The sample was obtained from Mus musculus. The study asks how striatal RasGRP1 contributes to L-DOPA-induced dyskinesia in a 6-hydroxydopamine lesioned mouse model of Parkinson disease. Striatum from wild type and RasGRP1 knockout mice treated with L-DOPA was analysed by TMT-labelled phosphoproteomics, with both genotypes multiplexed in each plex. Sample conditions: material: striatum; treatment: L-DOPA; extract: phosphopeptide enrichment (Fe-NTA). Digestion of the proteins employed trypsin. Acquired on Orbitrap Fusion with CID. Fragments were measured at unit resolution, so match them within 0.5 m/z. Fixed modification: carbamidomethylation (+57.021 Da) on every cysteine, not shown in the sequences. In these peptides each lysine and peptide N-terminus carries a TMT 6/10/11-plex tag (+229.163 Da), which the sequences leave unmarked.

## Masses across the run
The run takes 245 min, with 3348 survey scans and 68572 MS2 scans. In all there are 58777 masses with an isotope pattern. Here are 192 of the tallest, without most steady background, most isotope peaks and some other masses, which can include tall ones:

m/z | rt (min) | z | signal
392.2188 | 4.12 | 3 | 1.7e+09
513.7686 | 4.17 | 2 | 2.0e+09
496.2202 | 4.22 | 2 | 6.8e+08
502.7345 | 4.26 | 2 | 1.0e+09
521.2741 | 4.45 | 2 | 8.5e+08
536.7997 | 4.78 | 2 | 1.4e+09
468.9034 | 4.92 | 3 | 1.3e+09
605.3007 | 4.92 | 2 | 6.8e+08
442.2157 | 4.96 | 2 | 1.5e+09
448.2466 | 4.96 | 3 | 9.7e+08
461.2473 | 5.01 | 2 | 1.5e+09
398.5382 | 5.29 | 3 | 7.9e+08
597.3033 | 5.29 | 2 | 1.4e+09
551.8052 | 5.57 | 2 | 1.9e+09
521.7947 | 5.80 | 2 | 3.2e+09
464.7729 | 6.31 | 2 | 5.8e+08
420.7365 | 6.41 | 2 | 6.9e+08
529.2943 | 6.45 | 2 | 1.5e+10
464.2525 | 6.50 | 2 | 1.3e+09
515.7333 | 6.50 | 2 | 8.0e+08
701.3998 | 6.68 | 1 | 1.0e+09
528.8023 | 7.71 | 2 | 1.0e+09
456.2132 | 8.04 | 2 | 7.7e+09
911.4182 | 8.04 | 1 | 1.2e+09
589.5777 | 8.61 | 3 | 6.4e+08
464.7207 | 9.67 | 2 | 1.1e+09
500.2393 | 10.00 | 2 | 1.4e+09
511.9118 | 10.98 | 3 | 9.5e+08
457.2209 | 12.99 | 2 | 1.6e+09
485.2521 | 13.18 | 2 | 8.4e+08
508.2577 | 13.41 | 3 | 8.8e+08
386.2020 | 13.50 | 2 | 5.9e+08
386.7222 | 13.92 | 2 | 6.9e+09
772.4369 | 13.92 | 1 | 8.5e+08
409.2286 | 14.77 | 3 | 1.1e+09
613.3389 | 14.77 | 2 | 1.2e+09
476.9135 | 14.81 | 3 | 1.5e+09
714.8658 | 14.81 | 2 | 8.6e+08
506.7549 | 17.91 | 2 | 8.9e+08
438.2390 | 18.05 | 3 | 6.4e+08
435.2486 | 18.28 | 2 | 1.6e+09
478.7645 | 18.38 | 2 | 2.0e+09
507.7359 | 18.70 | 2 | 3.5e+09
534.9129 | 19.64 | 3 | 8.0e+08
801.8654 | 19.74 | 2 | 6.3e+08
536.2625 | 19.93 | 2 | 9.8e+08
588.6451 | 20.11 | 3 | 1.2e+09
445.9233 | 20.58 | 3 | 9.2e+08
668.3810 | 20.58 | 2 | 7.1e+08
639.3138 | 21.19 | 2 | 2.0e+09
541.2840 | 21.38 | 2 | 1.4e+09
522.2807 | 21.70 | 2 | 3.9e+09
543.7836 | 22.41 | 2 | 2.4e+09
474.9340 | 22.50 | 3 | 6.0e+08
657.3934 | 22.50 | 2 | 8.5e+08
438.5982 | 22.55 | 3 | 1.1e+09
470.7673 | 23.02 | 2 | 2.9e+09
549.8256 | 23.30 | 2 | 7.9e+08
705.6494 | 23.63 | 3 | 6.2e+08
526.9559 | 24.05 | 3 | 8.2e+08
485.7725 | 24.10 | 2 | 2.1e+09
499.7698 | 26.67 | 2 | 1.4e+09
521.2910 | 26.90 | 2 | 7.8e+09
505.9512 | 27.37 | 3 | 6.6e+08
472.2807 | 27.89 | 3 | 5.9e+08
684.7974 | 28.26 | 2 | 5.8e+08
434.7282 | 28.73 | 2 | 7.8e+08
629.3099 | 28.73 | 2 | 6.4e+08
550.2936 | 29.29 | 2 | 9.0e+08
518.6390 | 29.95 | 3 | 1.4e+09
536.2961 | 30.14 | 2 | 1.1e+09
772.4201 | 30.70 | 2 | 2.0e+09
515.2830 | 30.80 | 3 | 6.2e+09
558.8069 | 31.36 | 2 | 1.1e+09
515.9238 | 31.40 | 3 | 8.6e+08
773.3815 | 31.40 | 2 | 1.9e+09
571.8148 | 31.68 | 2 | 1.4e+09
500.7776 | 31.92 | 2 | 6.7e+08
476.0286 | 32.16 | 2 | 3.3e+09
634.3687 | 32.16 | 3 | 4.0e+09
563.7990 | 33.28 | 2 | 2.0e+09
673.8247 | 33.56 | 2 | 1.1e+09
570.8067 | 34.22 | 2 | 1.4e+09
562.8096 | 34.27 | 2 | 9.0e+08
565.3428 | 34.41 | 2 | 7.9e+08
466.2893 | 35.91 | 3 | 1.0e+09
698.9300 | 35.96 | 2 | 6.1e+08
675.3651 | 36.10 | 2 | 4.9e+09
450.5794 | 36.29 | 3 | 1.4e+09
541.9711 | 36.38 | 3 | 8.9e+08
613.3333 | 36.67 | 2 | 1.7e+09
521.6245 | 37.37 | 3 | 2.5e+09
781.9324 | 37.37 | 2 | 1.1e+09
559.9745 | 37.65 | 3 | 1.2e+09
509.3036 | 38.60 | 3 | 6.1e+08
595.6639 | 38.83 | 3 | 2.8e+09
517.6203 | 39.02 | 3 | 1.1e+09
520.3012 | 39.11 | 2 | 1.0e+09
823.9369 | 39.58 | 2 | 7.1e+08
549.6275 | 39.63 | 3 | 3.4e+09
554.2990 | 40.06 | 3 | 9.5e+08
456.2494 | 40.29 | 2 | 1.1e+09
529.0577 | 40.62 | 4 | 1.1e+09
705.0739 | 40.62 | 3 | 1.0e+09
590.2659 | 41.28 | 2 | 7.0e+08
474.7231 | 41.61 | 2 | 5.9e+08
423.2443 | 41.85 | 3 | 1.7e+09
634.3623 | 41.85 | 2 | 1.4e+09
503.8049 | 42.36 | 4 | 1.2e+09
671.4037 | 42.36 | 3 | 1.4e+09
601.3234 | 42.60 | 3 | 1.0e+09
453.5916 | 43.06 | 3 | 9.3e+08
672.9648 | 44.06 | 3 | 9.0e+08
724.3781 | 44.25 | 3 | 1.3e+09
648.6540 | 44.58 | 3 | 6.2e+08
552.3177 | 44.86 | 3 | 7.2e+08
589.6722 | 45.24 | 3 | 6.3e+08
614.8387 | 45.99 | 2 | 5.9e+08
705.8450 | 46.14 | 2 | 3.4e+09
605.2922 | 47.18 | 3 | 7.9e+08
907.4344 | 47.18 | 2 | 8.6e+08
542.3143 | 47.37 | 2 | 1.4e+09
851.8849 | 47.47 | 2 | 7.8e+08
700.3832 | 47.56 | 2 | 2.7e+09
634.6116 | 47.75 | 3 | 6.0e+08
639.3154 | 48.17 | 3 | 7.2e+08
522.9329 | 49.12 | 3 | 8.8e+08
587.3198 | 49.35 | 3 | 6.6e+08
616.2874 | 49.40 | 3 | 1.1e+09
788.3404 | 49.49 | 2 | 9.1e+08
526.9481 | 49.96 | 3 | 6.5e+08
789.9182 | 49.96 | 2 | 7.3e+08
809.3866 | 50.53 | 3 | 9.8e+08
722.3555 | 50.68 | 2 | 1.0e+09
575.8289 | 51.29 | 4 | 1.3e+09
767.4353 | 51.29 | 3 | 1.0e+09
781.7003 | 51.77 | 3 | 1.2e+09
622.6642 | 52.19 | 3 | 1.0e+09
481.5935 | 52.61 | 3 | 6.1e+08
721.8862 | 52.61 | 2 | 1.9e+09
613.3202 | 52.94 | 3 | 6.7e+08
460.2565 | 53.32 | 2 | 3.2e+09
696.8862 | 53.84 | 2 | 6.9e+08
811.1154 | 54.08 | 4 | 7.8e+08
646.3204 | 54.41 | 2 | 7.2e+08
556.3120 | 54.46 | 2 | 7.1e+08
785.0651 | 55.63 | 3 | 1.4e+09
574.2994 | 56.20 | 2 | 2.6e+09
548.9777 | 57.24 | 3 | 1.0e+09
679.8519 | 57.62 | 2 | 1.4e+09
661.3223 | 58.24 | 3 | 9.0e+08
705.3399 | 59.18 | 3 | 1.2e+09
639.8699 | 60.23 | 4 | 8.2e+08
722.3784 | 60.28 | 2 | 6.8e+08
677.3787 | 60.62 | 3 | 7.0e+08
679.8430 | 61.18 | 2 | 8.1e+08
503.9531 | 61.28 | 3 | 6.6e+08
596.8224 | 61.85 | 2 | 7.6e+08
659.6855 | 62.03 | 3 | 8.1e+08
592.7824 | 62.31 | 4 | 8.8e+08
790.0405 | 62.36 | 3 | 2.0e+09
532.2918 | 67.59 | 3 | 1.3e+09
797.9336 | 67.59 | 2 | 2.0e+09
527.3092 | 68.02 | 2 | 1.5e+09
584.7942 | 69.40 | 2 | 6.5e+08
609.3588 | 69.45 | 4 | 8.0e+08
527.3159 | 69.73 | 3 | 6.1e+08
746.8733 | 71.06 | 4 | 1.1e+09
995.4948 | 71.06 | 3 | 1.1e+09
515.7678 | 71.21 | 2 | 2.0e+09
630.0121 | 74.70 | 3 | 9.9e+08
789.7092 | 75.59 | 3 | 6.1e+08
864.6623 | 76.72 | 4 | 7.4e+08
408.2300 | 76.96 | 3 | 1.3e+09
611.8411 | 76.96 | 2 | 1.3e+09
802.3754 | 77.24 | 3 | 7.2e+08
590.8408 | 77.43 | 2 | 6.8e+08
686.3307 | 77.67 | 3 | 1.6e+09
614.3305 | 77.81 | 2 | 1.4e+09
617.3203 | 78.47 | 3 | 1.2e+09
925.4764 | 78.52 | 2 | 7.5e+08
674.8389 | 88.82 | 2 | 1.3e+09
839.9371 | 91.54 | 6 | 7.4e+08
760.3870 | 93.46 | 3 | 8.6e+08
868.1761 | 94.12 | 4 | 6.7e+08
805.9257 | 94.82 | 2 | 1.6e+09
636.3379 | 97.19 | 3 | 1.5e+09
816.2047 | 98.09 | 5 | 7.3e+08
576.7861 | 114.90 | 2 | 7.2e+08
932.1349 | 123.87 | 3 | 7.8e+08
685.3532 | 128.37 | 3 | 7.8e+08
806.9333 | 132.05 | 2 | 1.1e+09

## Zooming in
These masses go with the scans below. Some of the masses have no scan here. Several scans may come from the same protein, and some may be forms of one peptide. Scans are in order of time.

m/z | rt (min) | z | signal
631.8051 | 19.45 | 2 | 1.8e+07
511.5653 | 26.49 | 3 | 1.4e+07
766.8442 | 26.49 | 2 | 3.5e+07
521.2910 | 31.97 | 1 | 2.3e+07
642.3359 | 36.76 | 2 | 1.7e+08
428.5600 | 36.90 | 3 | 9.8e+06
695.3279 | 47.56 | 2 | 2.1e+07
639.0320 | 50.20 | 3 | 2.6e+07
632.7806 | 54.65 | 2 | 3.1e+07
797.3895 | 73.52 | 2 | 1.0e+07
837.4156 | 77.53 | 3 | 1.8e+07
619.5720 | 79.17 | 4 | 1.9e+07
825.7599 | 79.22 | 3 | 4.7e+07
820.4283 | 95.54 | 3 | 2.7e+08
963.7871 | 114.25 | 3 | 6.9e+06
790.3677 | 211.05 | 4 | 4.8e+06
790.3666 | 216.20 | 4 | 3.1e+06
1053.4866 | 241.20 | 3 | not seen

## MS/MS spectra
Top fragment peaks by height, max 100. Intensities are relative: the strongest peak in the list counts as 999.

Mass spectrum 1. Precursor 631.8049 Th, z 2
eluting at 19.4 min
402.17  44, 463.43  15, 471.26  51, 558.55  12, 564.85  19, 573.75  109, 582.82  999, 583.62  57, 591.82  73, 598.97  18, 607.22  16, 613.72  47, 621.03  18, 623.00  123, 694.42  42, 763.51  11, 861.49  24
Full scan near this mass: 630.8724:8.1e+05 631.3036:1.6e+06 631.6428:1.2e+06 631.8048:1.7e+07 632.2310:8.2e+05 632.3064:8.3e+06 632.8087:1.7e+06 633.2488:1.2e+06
Peptide call: GDS[Phospho]SGSSK
Reliability: 95%
Next best: nothing close
From: R3H domain containing 1 (R3hdm1, E9Q9Q2)
Peak annotations: y5 694.42, y6 861.49, b2 402.17, y6-H3PO4 763.51, b3-H3PO4 471.26, parent-H3PO4++ 582.82, parent-H2O++ 623.00

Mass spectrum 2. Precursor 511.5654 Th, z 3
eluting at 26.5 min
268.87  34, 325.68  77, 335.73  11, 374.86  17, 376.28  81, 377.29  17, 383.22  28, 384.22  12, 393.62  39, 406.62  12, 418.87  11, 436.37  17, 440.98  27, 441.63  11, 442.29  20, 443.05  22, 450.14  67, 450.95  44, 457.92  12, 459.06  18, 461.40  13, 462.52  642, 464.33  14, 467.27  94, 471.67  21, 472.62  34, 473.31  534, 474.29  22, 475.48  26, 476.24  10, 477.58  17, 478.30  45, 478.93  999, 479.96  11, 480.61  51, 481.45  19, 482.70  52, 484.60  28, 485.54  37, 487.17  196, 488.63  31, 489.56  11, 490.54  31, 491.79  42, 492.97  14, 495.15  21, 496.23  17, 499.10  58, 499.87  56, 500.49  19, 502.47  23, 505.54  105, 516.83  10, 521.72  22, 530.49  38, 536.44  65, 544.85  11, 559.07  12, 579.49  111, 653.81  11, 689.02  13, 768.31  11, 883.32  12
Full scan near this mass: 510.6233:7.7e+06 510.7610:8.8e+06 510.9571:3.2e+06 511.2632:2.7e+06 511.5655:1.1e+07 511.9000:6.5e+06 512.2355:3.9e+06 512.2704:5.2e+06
Peptide call: QDS[Phospho]QDNCK
Reliability: 99%
Next best: nothing close
From: Raftlin-2 (Rftn2, Q8CHX7)
Peak annotations: y1 376.28, y2 536.44, y4++ 383.22, b2 473.31, b7++ or y7-H2O++ 579.49, parent-H3PO4+++ 478.93, parent-H2O+++ 505.54, y1 iso1 377.29, b2 iso1 474.29

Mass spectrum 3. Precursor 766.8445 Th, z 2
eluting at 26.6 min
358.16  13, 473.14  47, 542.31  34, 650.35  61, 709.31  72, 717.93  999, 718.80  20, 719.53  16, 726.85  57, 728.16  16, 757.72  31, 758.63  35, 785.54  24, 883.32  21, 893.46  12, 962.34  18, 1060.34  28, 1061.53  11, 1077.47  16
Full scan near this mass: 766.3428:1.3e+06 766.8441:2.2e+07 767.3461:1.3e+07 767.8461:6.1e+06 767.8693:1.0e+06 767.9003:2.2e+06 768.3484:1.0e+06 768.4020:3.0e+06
Peptide call: QDS[Phospho]QDNCK
Reliability: 99%
Next best: nothing close
From: Raftlin-2 (Rftn2, Q8CHX7)
Peak annotations: y3 650.35, y6 1060.34, b2 473.14, b5 883.32, y6-H3PO4 962.34, y7-H3PO4 1077.47, b3-H3PO4 542.31, parent-H3PO4++ 717.93, parent-H2O++ 757.72, y6 iso1 1061.53

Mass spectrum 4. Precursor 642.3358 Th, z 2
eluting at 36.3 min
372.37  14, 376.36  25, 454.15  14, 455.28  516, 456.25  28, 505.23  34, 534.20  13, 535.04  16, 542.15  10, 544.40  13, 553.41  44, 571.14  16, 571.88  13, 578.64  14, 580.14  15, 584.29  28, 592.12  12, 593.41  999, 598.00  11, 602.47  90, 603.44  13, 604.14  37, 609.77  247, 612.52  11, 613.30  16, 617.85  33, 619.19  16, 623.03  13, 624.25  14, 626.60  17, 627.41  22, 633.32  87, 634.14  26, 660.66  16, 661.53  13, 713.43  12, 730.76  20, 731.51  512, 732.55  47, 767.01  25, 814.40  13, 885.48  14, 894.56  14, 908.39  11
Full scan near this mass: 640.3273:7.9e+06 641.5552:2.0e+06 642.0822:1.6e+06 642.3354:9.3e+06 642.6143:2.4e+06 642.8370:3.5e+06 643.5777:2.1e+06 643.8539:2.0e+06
Peptide call: AAT[Phospho]PEEK
Reliability: 99%
Next best: nothing close
From: Protein unc-13 homolog A (Unc13a, Q4KUS2)
Peak annotations: y1 376.36, y2 505.23, y4 731.51, b3 553.41, b3-H3PO4 455.28, parent-H3PO4++ 593.41, parent-H2O++ 633.32, b3-H3PO4 iso1 456.25, y4 iso1 732.55

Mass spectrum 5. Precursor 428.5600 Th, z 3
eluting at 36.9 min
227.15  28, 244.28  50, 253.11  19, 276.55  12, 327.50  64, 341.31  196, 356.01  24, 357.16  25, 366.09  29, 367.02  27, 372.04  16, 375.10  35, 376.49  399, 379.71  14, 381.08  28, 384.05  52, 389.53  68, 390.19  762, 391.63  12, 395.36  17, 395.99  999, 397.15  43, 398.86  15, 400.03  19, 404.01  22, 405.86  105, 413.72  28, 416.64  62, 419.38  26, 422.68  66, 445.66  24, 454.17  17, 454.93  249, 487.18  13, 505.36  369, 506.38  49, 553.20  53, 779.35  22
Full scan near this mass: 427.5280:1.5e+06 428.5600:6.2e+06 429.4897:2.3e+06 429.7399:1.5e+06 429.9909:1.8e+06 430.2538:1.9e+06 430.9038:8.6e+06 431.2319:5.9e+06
The same neutral mass as scan 4, at another charge. Recurring here: that scan's b3, y1 and y2.
Peptide call: AAT[Phospho]PEEK
Reliability: 90%
Next best: nothing close
From: Protein unc-13 homolog A (Unc13a, Q4KUS2)
Peak annotations: y1 376.49, y2 505.36, b3 553.20, b5 779.35, b5++ 390.19, b6++ 454.93, b5-H3PO4++ 341.31, b6-H3PO4++ 405.86, parent-H3PO4+++ 395.99, y2 iso1 506.38

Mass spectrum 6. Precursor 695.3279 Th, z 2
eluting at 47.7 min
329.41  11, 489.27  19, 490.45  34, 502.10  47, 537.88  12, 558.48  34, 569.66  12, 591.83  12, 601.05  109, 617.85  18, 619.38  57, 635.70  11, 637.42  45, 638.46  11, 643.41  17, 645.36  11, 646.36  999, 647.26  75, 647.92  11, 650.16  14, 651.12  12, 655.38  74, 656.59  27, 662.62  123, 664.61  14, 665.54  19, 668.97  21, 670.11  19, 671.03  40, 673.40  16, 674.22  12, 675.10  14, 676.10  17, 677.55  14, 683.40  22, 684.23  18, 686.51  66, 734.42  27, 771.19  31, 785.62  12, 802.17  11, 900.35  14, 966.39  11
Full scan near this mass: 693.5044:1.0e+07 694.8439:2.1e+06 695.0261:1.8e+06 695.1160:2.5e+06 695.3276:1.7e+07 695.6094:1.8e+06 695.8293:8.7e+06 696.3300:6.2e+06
Peptide call: VCS[Phospho]DEGGK
Reliability: 99%
Next best: nothing close
From: VPS9 domain-containing protein 1 (Vps9d1, Q8C190)
Peak annotations: y3 490.45, y4 619.38, y5 734.42, b4 771.19, b3-H3PO4 558.48, b4-H3PO4 673.40, parent-H3PO4++ 646.36, parent-H2O++ 686.51

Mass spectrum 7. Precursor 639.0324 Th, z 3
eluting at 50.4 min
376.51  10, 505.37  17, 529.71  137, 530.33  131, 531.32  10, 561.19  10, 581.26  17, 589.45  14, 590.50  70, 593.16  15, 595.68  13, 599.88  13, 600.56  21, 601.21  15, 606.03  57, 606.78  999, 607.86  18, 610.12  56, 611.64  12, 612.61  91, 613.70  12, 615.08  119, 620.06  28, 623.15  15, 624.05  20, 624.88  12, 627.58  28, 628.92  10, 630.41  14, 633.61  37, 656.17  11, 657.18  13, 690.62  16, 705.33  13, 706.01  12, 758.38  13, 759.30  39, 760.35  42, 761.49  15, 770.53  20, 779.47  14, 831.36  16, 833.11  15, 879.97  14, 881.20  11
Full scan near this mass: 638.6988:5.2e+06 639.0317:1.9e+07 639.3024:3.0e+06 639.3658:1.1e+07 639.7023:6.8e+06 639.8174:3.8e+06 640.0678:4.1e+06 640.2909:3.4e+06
Peptide call: DVSCPIRQVPTGK
Reliability: 20%
Next best: KATCHAPGQEK picked at isotope +1 (prob. 10%); another sequence or form (prob. 70%)
More than one sequence is compatible with the scan.
From: Polycomb protein Suz12 (Suz12, Q80U70), if the peptide is right
Peak annotations (best match): y9++ 612.61, b7++ 529.71, a5 760.35

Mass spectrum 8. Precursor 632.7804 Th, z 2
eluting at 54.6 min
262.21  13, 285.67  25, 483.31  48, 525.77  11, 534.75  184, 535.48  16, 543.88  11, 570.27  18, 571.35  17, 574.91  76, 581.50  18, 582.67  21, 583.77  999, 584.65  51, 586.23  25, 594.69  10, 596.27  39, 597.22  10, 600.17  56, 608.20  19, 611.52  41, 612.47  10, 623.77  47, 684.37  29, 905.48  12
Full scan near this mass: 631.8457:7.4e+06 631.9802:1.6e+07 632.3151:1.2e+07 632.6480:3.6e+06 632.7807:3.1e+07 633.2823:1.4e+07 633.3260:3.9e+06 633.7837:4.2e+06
Peptide call: ALS[Phospho]PTGS[Phospho]SR
Reliability: 60%
Next best: ALS[Phospho]PT[Phospho]GSSR (prob. 25%); another sequence or form (prob. 15%)
Localization is not certain.
From: Protein unc-13 homolog A (Unc13a, Q4KUS2)
Peak annotations (best match): y2 262.21, y6 684.37, y6-H3PO4 586.23, b3-H3PO4 483.31, b7-H3PO4 905.48, parent-H3PO4++ 583.77, parent-H2O++ 623.77

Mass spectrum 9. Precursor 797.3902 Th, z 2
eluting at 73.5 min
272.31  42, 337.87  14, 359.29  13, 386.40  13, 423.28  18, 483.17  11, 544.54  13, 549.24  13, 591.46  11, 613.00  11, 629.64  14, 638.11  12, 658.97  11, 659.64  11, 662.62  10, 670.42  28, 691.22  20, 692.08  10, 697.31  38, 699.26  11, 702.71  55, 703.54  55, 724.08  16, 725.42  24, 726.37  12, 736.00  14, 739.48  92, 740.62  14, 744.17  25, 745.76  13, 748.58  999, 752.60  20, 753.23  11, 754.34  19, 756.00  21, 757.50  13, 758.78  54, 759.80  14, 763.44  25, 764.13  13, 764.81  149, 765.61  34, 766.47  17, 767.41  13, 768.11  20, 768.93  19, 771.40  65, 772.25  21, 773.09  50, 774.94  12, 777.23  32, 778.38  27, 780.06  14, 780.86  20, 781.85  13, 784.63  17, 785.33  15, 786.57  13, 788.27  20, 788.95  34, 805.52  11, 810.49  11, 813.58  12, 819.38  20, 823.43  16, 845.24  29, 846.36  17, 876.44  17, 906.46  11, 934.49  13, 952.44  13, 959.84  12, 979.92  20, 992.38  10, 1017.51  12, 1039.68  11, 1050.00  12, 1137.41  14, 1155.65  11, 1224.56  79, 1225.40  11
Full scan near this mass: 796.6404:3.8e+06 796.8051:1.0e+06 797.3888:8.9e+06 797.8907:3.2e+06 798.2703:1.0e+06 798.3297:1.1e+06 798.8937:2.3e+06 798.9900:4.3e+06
Peptide call: unidentified

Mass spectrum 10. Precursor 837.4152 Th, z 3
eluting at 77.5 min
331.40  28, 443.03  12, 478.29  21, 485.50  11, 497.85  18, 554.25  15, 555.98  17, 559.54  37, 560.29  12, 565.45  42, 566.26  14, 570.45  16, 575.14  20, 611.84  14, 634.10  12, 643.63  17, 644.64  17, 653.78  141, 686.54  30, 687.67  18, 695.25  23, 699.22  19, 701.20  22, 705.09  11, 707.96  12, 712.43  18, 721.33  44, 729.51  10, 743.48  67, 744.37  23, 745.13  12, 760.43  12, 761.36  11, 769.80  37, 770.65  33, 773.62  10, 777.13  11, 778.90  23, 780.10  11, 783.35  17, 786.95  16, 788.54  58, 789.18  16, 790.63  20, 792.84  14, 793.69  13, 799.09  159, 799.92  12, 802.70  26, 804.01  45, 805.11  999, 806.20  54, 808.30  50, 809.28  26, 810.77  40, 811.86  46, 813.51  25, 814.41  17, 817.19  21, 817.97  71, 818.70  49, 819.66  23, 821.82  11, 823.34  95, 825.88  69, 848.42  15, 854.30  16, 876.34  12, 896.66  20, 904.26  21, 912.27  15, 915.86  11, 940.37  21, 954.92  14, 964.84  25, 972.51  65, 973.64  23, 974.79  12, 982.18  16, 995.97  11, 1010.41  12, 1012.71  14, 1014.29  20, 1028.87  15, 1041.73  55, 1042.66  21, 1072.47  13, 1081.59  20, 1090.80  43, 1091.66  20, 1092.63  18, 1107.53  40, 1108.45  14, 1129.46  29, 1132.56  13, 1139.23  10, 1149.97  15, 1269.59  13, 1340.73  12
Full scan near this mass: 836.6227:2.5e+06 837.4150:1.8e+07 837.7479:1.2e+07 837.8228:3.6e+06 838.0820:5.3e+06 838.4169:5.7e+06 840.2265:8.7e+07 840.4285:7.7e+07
Peptide call: TYYSLIGCS[Phospho]PSAQLSLRER
Reliability: 25%
Next best: TYY[Phospho]SLIGCSPSAQLSLRER (prob. 15%); TY[Phospho]YSLIGCSPSAQLSLRER (prob. 15%); TYYSLIGCSPS[Phospho]AQLSLRER (prob. 10%); another sequence or form (prob. 35%)
Localization is not certain.
From: Uncharacterized protein (4930425F17Rik, Q9CTX4), if the peptide is right
Peak annotations (best match): y8 972.51, y18++ 1090.80, b11++ 769.80, y11-NH3++ or y11-H2O++ 653.78, parent-H3PO4+++ 805.11, y8 iso1 973.64

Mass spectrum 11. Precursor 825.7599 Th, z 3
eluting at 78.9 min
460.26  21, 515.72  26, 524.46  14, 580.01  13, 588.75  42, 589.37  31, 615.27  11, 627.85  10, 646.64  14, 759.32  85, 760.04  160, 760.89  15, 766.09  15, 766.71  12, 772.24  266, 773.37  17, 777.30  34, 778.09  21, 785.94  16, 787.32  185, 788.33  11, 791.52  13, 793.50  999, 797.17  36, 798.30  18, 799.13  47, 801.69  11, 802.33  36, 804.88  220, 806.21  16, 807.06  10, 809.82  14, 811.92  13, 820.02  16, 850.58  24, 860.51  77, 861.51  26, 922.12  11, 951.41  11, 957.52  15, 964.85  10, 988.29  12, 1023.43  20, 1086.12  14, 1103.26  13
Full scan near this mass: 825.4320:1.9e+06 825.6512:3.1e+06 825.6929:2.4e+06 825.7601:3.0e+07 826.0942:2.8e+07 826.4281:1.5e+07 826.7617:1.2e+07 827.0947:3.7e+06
Peptide call: TVTM[Oxidation]IS[Phospho]PEDEQKGEK
Reliability: 95%
Next best: nothing close
From: Uncharacterized protein KIAA0513 (Kiaa0513, Q8R0A7)
Peak annotations: y4++ 460.26, y9++ 759.32, y13++ 1023.43, y11-H3PO4++ 850.58, b6-H3PO4 860.51, parent-H3PO4+++ 793.50, b6-H3PO4 iso1 861.51

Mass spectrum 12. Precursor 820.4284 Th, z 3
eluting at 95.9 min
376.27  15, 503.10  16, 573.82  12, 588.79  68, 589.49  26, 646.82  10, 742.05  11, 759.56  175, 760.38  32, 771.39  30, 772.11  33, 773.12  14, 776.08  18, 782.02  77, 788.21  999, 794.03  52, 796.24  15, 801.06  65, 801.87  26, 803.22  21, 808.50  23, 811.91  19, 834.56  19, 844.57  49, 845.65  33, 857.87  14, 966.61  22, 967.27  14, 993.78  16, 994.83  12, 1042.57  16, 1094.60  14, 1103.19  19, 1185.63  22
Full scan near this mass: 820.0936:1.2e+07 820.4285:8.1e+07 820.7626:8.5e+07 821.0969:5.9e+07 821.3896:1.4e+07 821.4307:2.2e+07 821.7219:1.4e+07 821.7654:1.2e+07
Peptide call: TVTMIS[Phospho]PEDEQKGEK
Reliability: 80%
Next best: TVT[Phospho]MISPEDEQKGEK (prob. 5%); another sequence or form (prob. 15%)
Localization is not certain.
From: Uncharacterized protein KIAA0513 (Kiaa0513, Q8R0A7)
Peak annotations (best match): y6++ 588.79, y9++ 759.56, y10-H3PO4++ 794.03, y13-H3PO4++ 966.61, b6-H3PO4 844.57, b9-H3PO4 1185.63, parent-H3PO4+++ 788.21, b6-H3PO4 iso1 845.65

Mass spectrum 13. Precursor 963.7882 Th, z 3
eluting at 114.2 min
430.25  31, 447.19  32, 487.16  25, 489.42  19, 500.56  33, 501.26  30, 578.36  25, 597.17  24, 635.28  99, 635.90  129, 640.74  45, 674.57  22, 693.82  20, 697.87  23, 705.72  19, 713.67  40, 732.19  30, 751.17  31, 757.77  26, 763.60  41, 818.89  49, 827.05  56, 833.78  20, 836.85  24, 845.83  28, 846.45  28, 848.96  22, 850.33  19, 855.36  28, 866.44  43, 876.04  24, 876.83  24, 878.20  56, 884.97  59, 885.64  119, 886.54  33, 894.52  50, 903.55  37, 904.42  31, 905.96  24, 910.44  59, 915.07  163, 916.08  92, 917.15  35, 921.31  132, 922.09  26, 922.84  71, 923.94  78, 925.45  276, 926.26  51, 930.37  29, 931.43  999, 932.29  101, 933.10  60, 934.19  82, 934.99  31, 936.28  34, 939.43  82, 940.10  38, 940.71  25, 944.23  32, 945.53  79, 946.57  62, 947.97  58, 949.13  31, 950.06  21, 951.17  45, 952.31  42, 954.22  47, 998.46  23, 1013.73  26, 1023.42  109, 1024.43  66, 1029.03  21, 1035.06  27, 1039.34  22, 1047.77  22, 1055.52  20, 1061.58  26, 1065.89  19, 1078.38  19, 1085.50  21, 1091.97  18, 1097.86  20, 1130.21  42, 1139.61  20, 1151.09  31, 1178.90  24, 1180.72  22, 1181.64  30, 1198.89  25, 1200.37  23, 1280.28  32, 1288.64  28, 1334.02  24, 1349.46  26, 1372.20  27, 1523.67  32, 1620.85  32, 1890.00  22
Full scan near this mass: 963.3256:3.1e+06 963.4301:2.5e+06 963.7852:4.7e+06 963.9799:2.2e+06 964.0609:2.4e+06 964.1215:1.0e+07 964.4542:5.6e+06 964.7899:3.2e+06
Peptide call: SLPAVFRPGDSS[Phospho]VEDGQSSEATTSR
Reliability: 60%
Next best: SLPAVFRPGDS[Phospho]SVEDGQSSEATTSR (prob. 30%); another sequence or form (prob. 10%)
Localization is not certain.
From: Small G protein signaling modulator 1 (Sgsm1, Q8BPQ7)
Peak annotations (best match): y10 1023.42, y18++ 945.53, b2 430.25, b10++ 635.28, b12 1523.67, b15++ 934.19, y23-H3PO4++ 1181.64, b12-H3PO4++ 713.67, b15-H3PO4++ 884.97, parent-H3PO4+++ 931.43, y10 iso1 1024.43

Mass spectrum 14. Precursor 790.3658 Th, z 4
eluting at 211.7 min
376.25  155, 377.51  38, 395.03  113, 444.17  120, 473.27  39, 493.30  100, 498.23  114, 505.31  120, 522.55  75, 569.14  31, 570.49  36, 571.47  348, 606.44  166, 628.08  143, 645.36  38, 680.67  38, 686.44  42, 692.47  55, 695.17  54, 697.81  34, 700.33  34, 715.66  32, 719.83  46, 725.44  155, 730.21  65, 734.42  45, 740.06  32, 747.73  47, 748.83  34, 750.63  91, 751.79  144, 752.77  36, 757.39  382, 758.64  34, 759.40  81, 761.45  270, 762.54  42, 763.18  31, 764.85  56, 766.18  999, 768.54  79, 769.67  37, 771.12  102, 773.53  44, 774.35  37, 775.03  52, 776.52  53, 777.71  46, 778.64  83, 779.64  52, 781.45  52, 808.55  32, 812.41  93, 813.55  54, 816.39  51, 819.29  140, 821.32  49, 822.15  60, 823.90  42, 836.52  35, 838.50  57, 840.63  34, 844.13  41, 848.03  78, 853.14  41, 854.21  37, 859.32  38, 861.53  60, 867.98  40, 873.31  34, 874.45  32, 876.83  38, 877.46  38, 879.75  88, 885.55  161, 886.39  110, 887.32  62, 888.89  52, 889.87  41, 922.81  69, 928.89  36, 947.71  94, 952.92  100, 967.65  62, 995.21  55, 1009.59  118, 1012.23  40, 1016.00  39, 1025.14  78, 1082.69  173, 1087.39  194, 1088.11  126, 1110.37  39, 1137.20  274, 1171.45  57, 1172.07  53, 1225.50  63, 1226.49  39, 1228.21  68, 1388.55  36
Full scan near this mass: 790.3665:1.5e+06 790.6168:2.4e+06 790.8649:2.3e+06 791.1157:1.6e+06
Peptide call: GSGDTSNFDDYEEEEIRVS[Phospho]ITEK
Reliability: 90%
Next best: GSGDTSNFDDYEEEEIRVSIT[Phospho]EK (prob. 5%)
Localization is not certain.
From: cAMP-dependent protein kinase catalytic subunit beta (Prkacb, P68181)
Peak annotations (best match): y1 376.25, y2 505.31, y3 606.44, y6++ 493.30, y7++ 571.47, y8++ 628.08, y10++ 757.39, y14++ 1025.14, y15++ 1082.69, y16+++ 771.12, b6 734.42, b8++ 498.23, b9 1110.37, b10 1225.50, b11 1388.55, b12++ 759.40, b15++ 952.92, b16++ 1009.59, b17++ 1087.39, b18++ 1137.20, y5-H3PO4++ 395.03, y11-H2O++ 812.41, b19-H3PO4++ 1171.45, b20-H3PO4++ 1228.21, y6-H3PO4++ or y5++ 444.17, parent-H3PO4++++ 766.18, b10 iso1 1226.49

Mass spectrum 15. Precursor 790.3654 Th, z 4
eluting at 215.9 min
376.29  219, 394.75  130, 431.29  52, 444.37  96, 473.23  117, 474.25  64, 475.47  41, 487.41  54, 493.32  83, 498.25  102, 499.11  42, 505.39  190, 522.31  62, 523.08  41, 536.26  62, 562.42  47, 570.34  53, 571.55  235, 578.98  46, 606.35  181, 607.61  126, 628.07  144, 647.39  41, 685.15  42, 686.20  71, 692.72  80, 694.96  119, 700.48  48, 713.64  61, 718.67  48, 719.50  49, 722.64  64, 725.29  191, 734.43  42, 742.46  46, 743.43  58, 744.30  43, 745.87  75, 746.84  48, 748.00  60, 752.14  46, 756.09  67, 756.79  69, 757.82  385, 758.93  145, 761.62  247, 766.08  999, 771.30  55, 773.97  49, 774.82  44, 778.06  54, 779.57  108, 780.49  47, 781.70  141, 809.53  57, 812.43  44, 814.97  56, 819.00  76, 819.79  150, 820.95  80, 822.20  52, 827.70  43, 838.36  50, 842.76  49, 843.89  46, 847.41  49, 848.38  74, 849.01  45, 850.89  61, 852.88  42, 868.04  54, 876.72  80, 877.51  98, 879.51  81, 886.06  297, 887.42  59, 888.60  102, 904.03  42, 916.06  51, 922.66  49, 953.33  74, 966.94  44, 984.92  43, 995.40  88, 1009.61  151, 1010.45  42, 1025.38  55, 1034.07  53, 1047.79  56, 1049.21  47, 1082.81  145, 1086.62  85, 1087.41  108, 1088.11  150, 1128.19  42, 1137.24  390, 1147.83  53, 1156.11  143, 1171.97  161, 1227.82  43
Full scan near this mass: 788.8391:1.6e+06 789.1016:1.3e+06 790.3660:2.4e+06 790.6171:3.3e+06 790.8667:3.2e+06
The same precursor as scan 14, but 4 min later. Recurring here: scan 14's b18++, y1, y2, y3, y6++, y7++, y8++ and y15++.
Peptide call: GSGDTSNFDDYEEEEIRVS[Phospho]ITEK
Reliability: 95%
Next best: nothing close
From: cAMP-dependent protein kinase catalytic subunit beta (Prkacb, P68181)
Peak annotations: y1 376.29, y2 505.39, y3 606.35, y4 719.50, y6++ 493.32, y7++ 571.55, y8++ 628.07, y12++ 886.06, y15++ 1082.81, y16++ 1156.11, b3 431.29, b5 647.39, b6 734.43, b7 848.38, b8 995.40, b11++ 694.96, b14++ 888.60, b16++ 1009.61, b17++ 1087.41, b18++ 1137.24, y5-H3PO4++ 394.75, b14-H2O++ 879.51, parent-H3PO4++++ 766.08

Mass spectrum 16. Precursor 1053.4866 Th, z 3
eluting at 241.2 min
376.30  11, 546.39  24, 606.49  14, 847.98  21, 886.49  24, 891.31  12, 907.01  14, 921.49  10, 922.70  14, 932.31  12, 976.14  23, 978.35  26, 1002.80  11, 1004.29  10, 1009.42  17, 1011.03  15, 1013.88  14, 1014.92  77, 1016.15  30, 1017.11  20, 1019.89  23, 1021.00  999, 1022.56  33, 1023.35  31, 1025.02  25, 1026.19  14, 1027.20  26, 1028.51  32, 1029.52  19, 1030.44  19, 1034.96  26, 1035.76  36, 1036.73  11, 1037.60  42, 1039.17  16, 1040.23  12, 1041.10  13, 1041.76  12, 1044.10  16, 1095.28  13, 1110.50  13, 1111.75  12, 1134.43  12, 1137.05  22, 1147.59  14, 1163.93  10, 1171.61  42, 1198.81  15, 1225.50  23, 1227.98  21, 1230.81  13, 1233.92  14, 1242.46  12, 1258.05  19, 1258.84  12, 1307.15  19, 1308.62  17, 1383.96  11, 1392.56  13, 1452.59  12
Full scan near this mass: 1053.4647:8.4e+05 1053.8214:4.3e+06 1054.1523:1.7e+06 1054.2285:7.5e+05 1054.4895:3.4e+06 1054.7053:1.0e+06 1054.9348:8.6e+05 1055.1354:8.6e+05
The same neutral mass as scan 14, at another charge, but 29 min later. Recurring here: that scan's b10, b18++ and y14++.
Peptide call: GSGDTSNFDDYEEEEIRVS[Phospho]ITEK
Reliability: 98%
Next best: nothing close
From: cAMP-dependent protein kinase catalytic subunit beta (Prkacb, P68181)
Peak annotations: y5 886.49, y14++ 1025.02, b4 546.39, b10 1225.50, b18++ 1137.05, y14-H3PO4++ 976.14, b8-NH3 978.35, b19-H3PO4++ 1171.61, b20-H3PO4++ 1227.98, parent-H3PO4+++ 1021.00

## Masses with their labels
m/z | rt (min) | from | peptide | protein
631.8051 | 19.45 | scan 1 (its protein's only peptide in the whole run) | GDS[Phospho]SGSSK | R3hdm1 (rests on one peptide)
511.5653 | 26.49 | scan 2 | QDS[Phospho]QDNCK | Rftn2
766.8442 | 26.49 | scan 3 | QDS[Phospho]QDNCK | Rftn2
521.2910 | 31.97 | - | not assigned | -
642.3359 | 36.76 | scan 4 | AAT[Phospho]PEEK | Unc13a
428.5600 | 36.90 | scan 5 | AAT[Phospho]PEEK | Unc13a
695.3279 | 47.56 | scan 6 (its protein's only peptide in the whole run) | VCS[Phospho]DEGGK | Vps9d1 (rests on one peptide)
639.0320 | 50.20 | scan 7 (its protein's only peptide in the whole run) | DVSCPIRQVPTGK (only a guess) | Suz12, if the peptide is right (rests on one peptide)
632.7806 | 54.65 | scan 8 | ALS[Phospho]PTGS[Phospho]SR (site uncertain) | Unc13a
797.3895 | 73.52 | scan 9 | not assigned | -
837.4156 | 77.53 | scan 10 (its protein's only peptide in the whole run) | TYYSLIGCS[Phospho]PSAQLSLRER (only a guess) | Uncharacterized protein (Q9CTX4), if the peptide is right (rests on one peptide)
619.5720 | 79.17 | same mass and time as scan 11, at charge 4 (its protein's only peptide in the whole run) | TVTM[Oxidation]IS[Phospho]PEDEQKGEK | Kiaa0513 (rests on one peptide)
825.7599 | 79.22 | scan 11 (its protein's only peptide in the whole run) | TVTM[Oxidation]IS[Phospho]PEDEQKGEK | Kiaa0513 (rests on one peptide)
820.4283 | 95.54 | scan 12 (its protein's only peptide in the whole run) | TVTMIS[Phospho]PEDEQKGEK (site uncertain) | Kiaa0513 (rests on one peptide)
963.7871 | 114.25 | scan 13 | SLPAVFRPGDSS[Phospho]VEDGQSSEATTSR (site uncertain) | Sgsm1
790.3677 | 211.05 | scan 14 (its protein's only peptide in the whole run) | GSGDTSNFDDYEEEEIRVS[Phospho]ITEK (site uncertain) | Prkacb (rests on one peptide)
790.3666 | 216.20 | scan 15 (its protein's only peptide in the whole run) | GSGDTSNFDDYEEEEIRVS[Phospho]ITEK | Prkacb (rests on one peptide)
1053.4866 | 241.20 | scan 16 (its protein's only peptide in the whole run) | GSGDTSNFDDYEEEEIRVS[Phospho]ITEK | Prkacb (rests on one peptide)

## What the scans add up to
- Scans 4, 5 and 8: 2 peptides of Protein unc-13 homolog A (Unc13a, Q4KUS2). These scans cover residues 253-261 and 414-420 of its 1712 residues.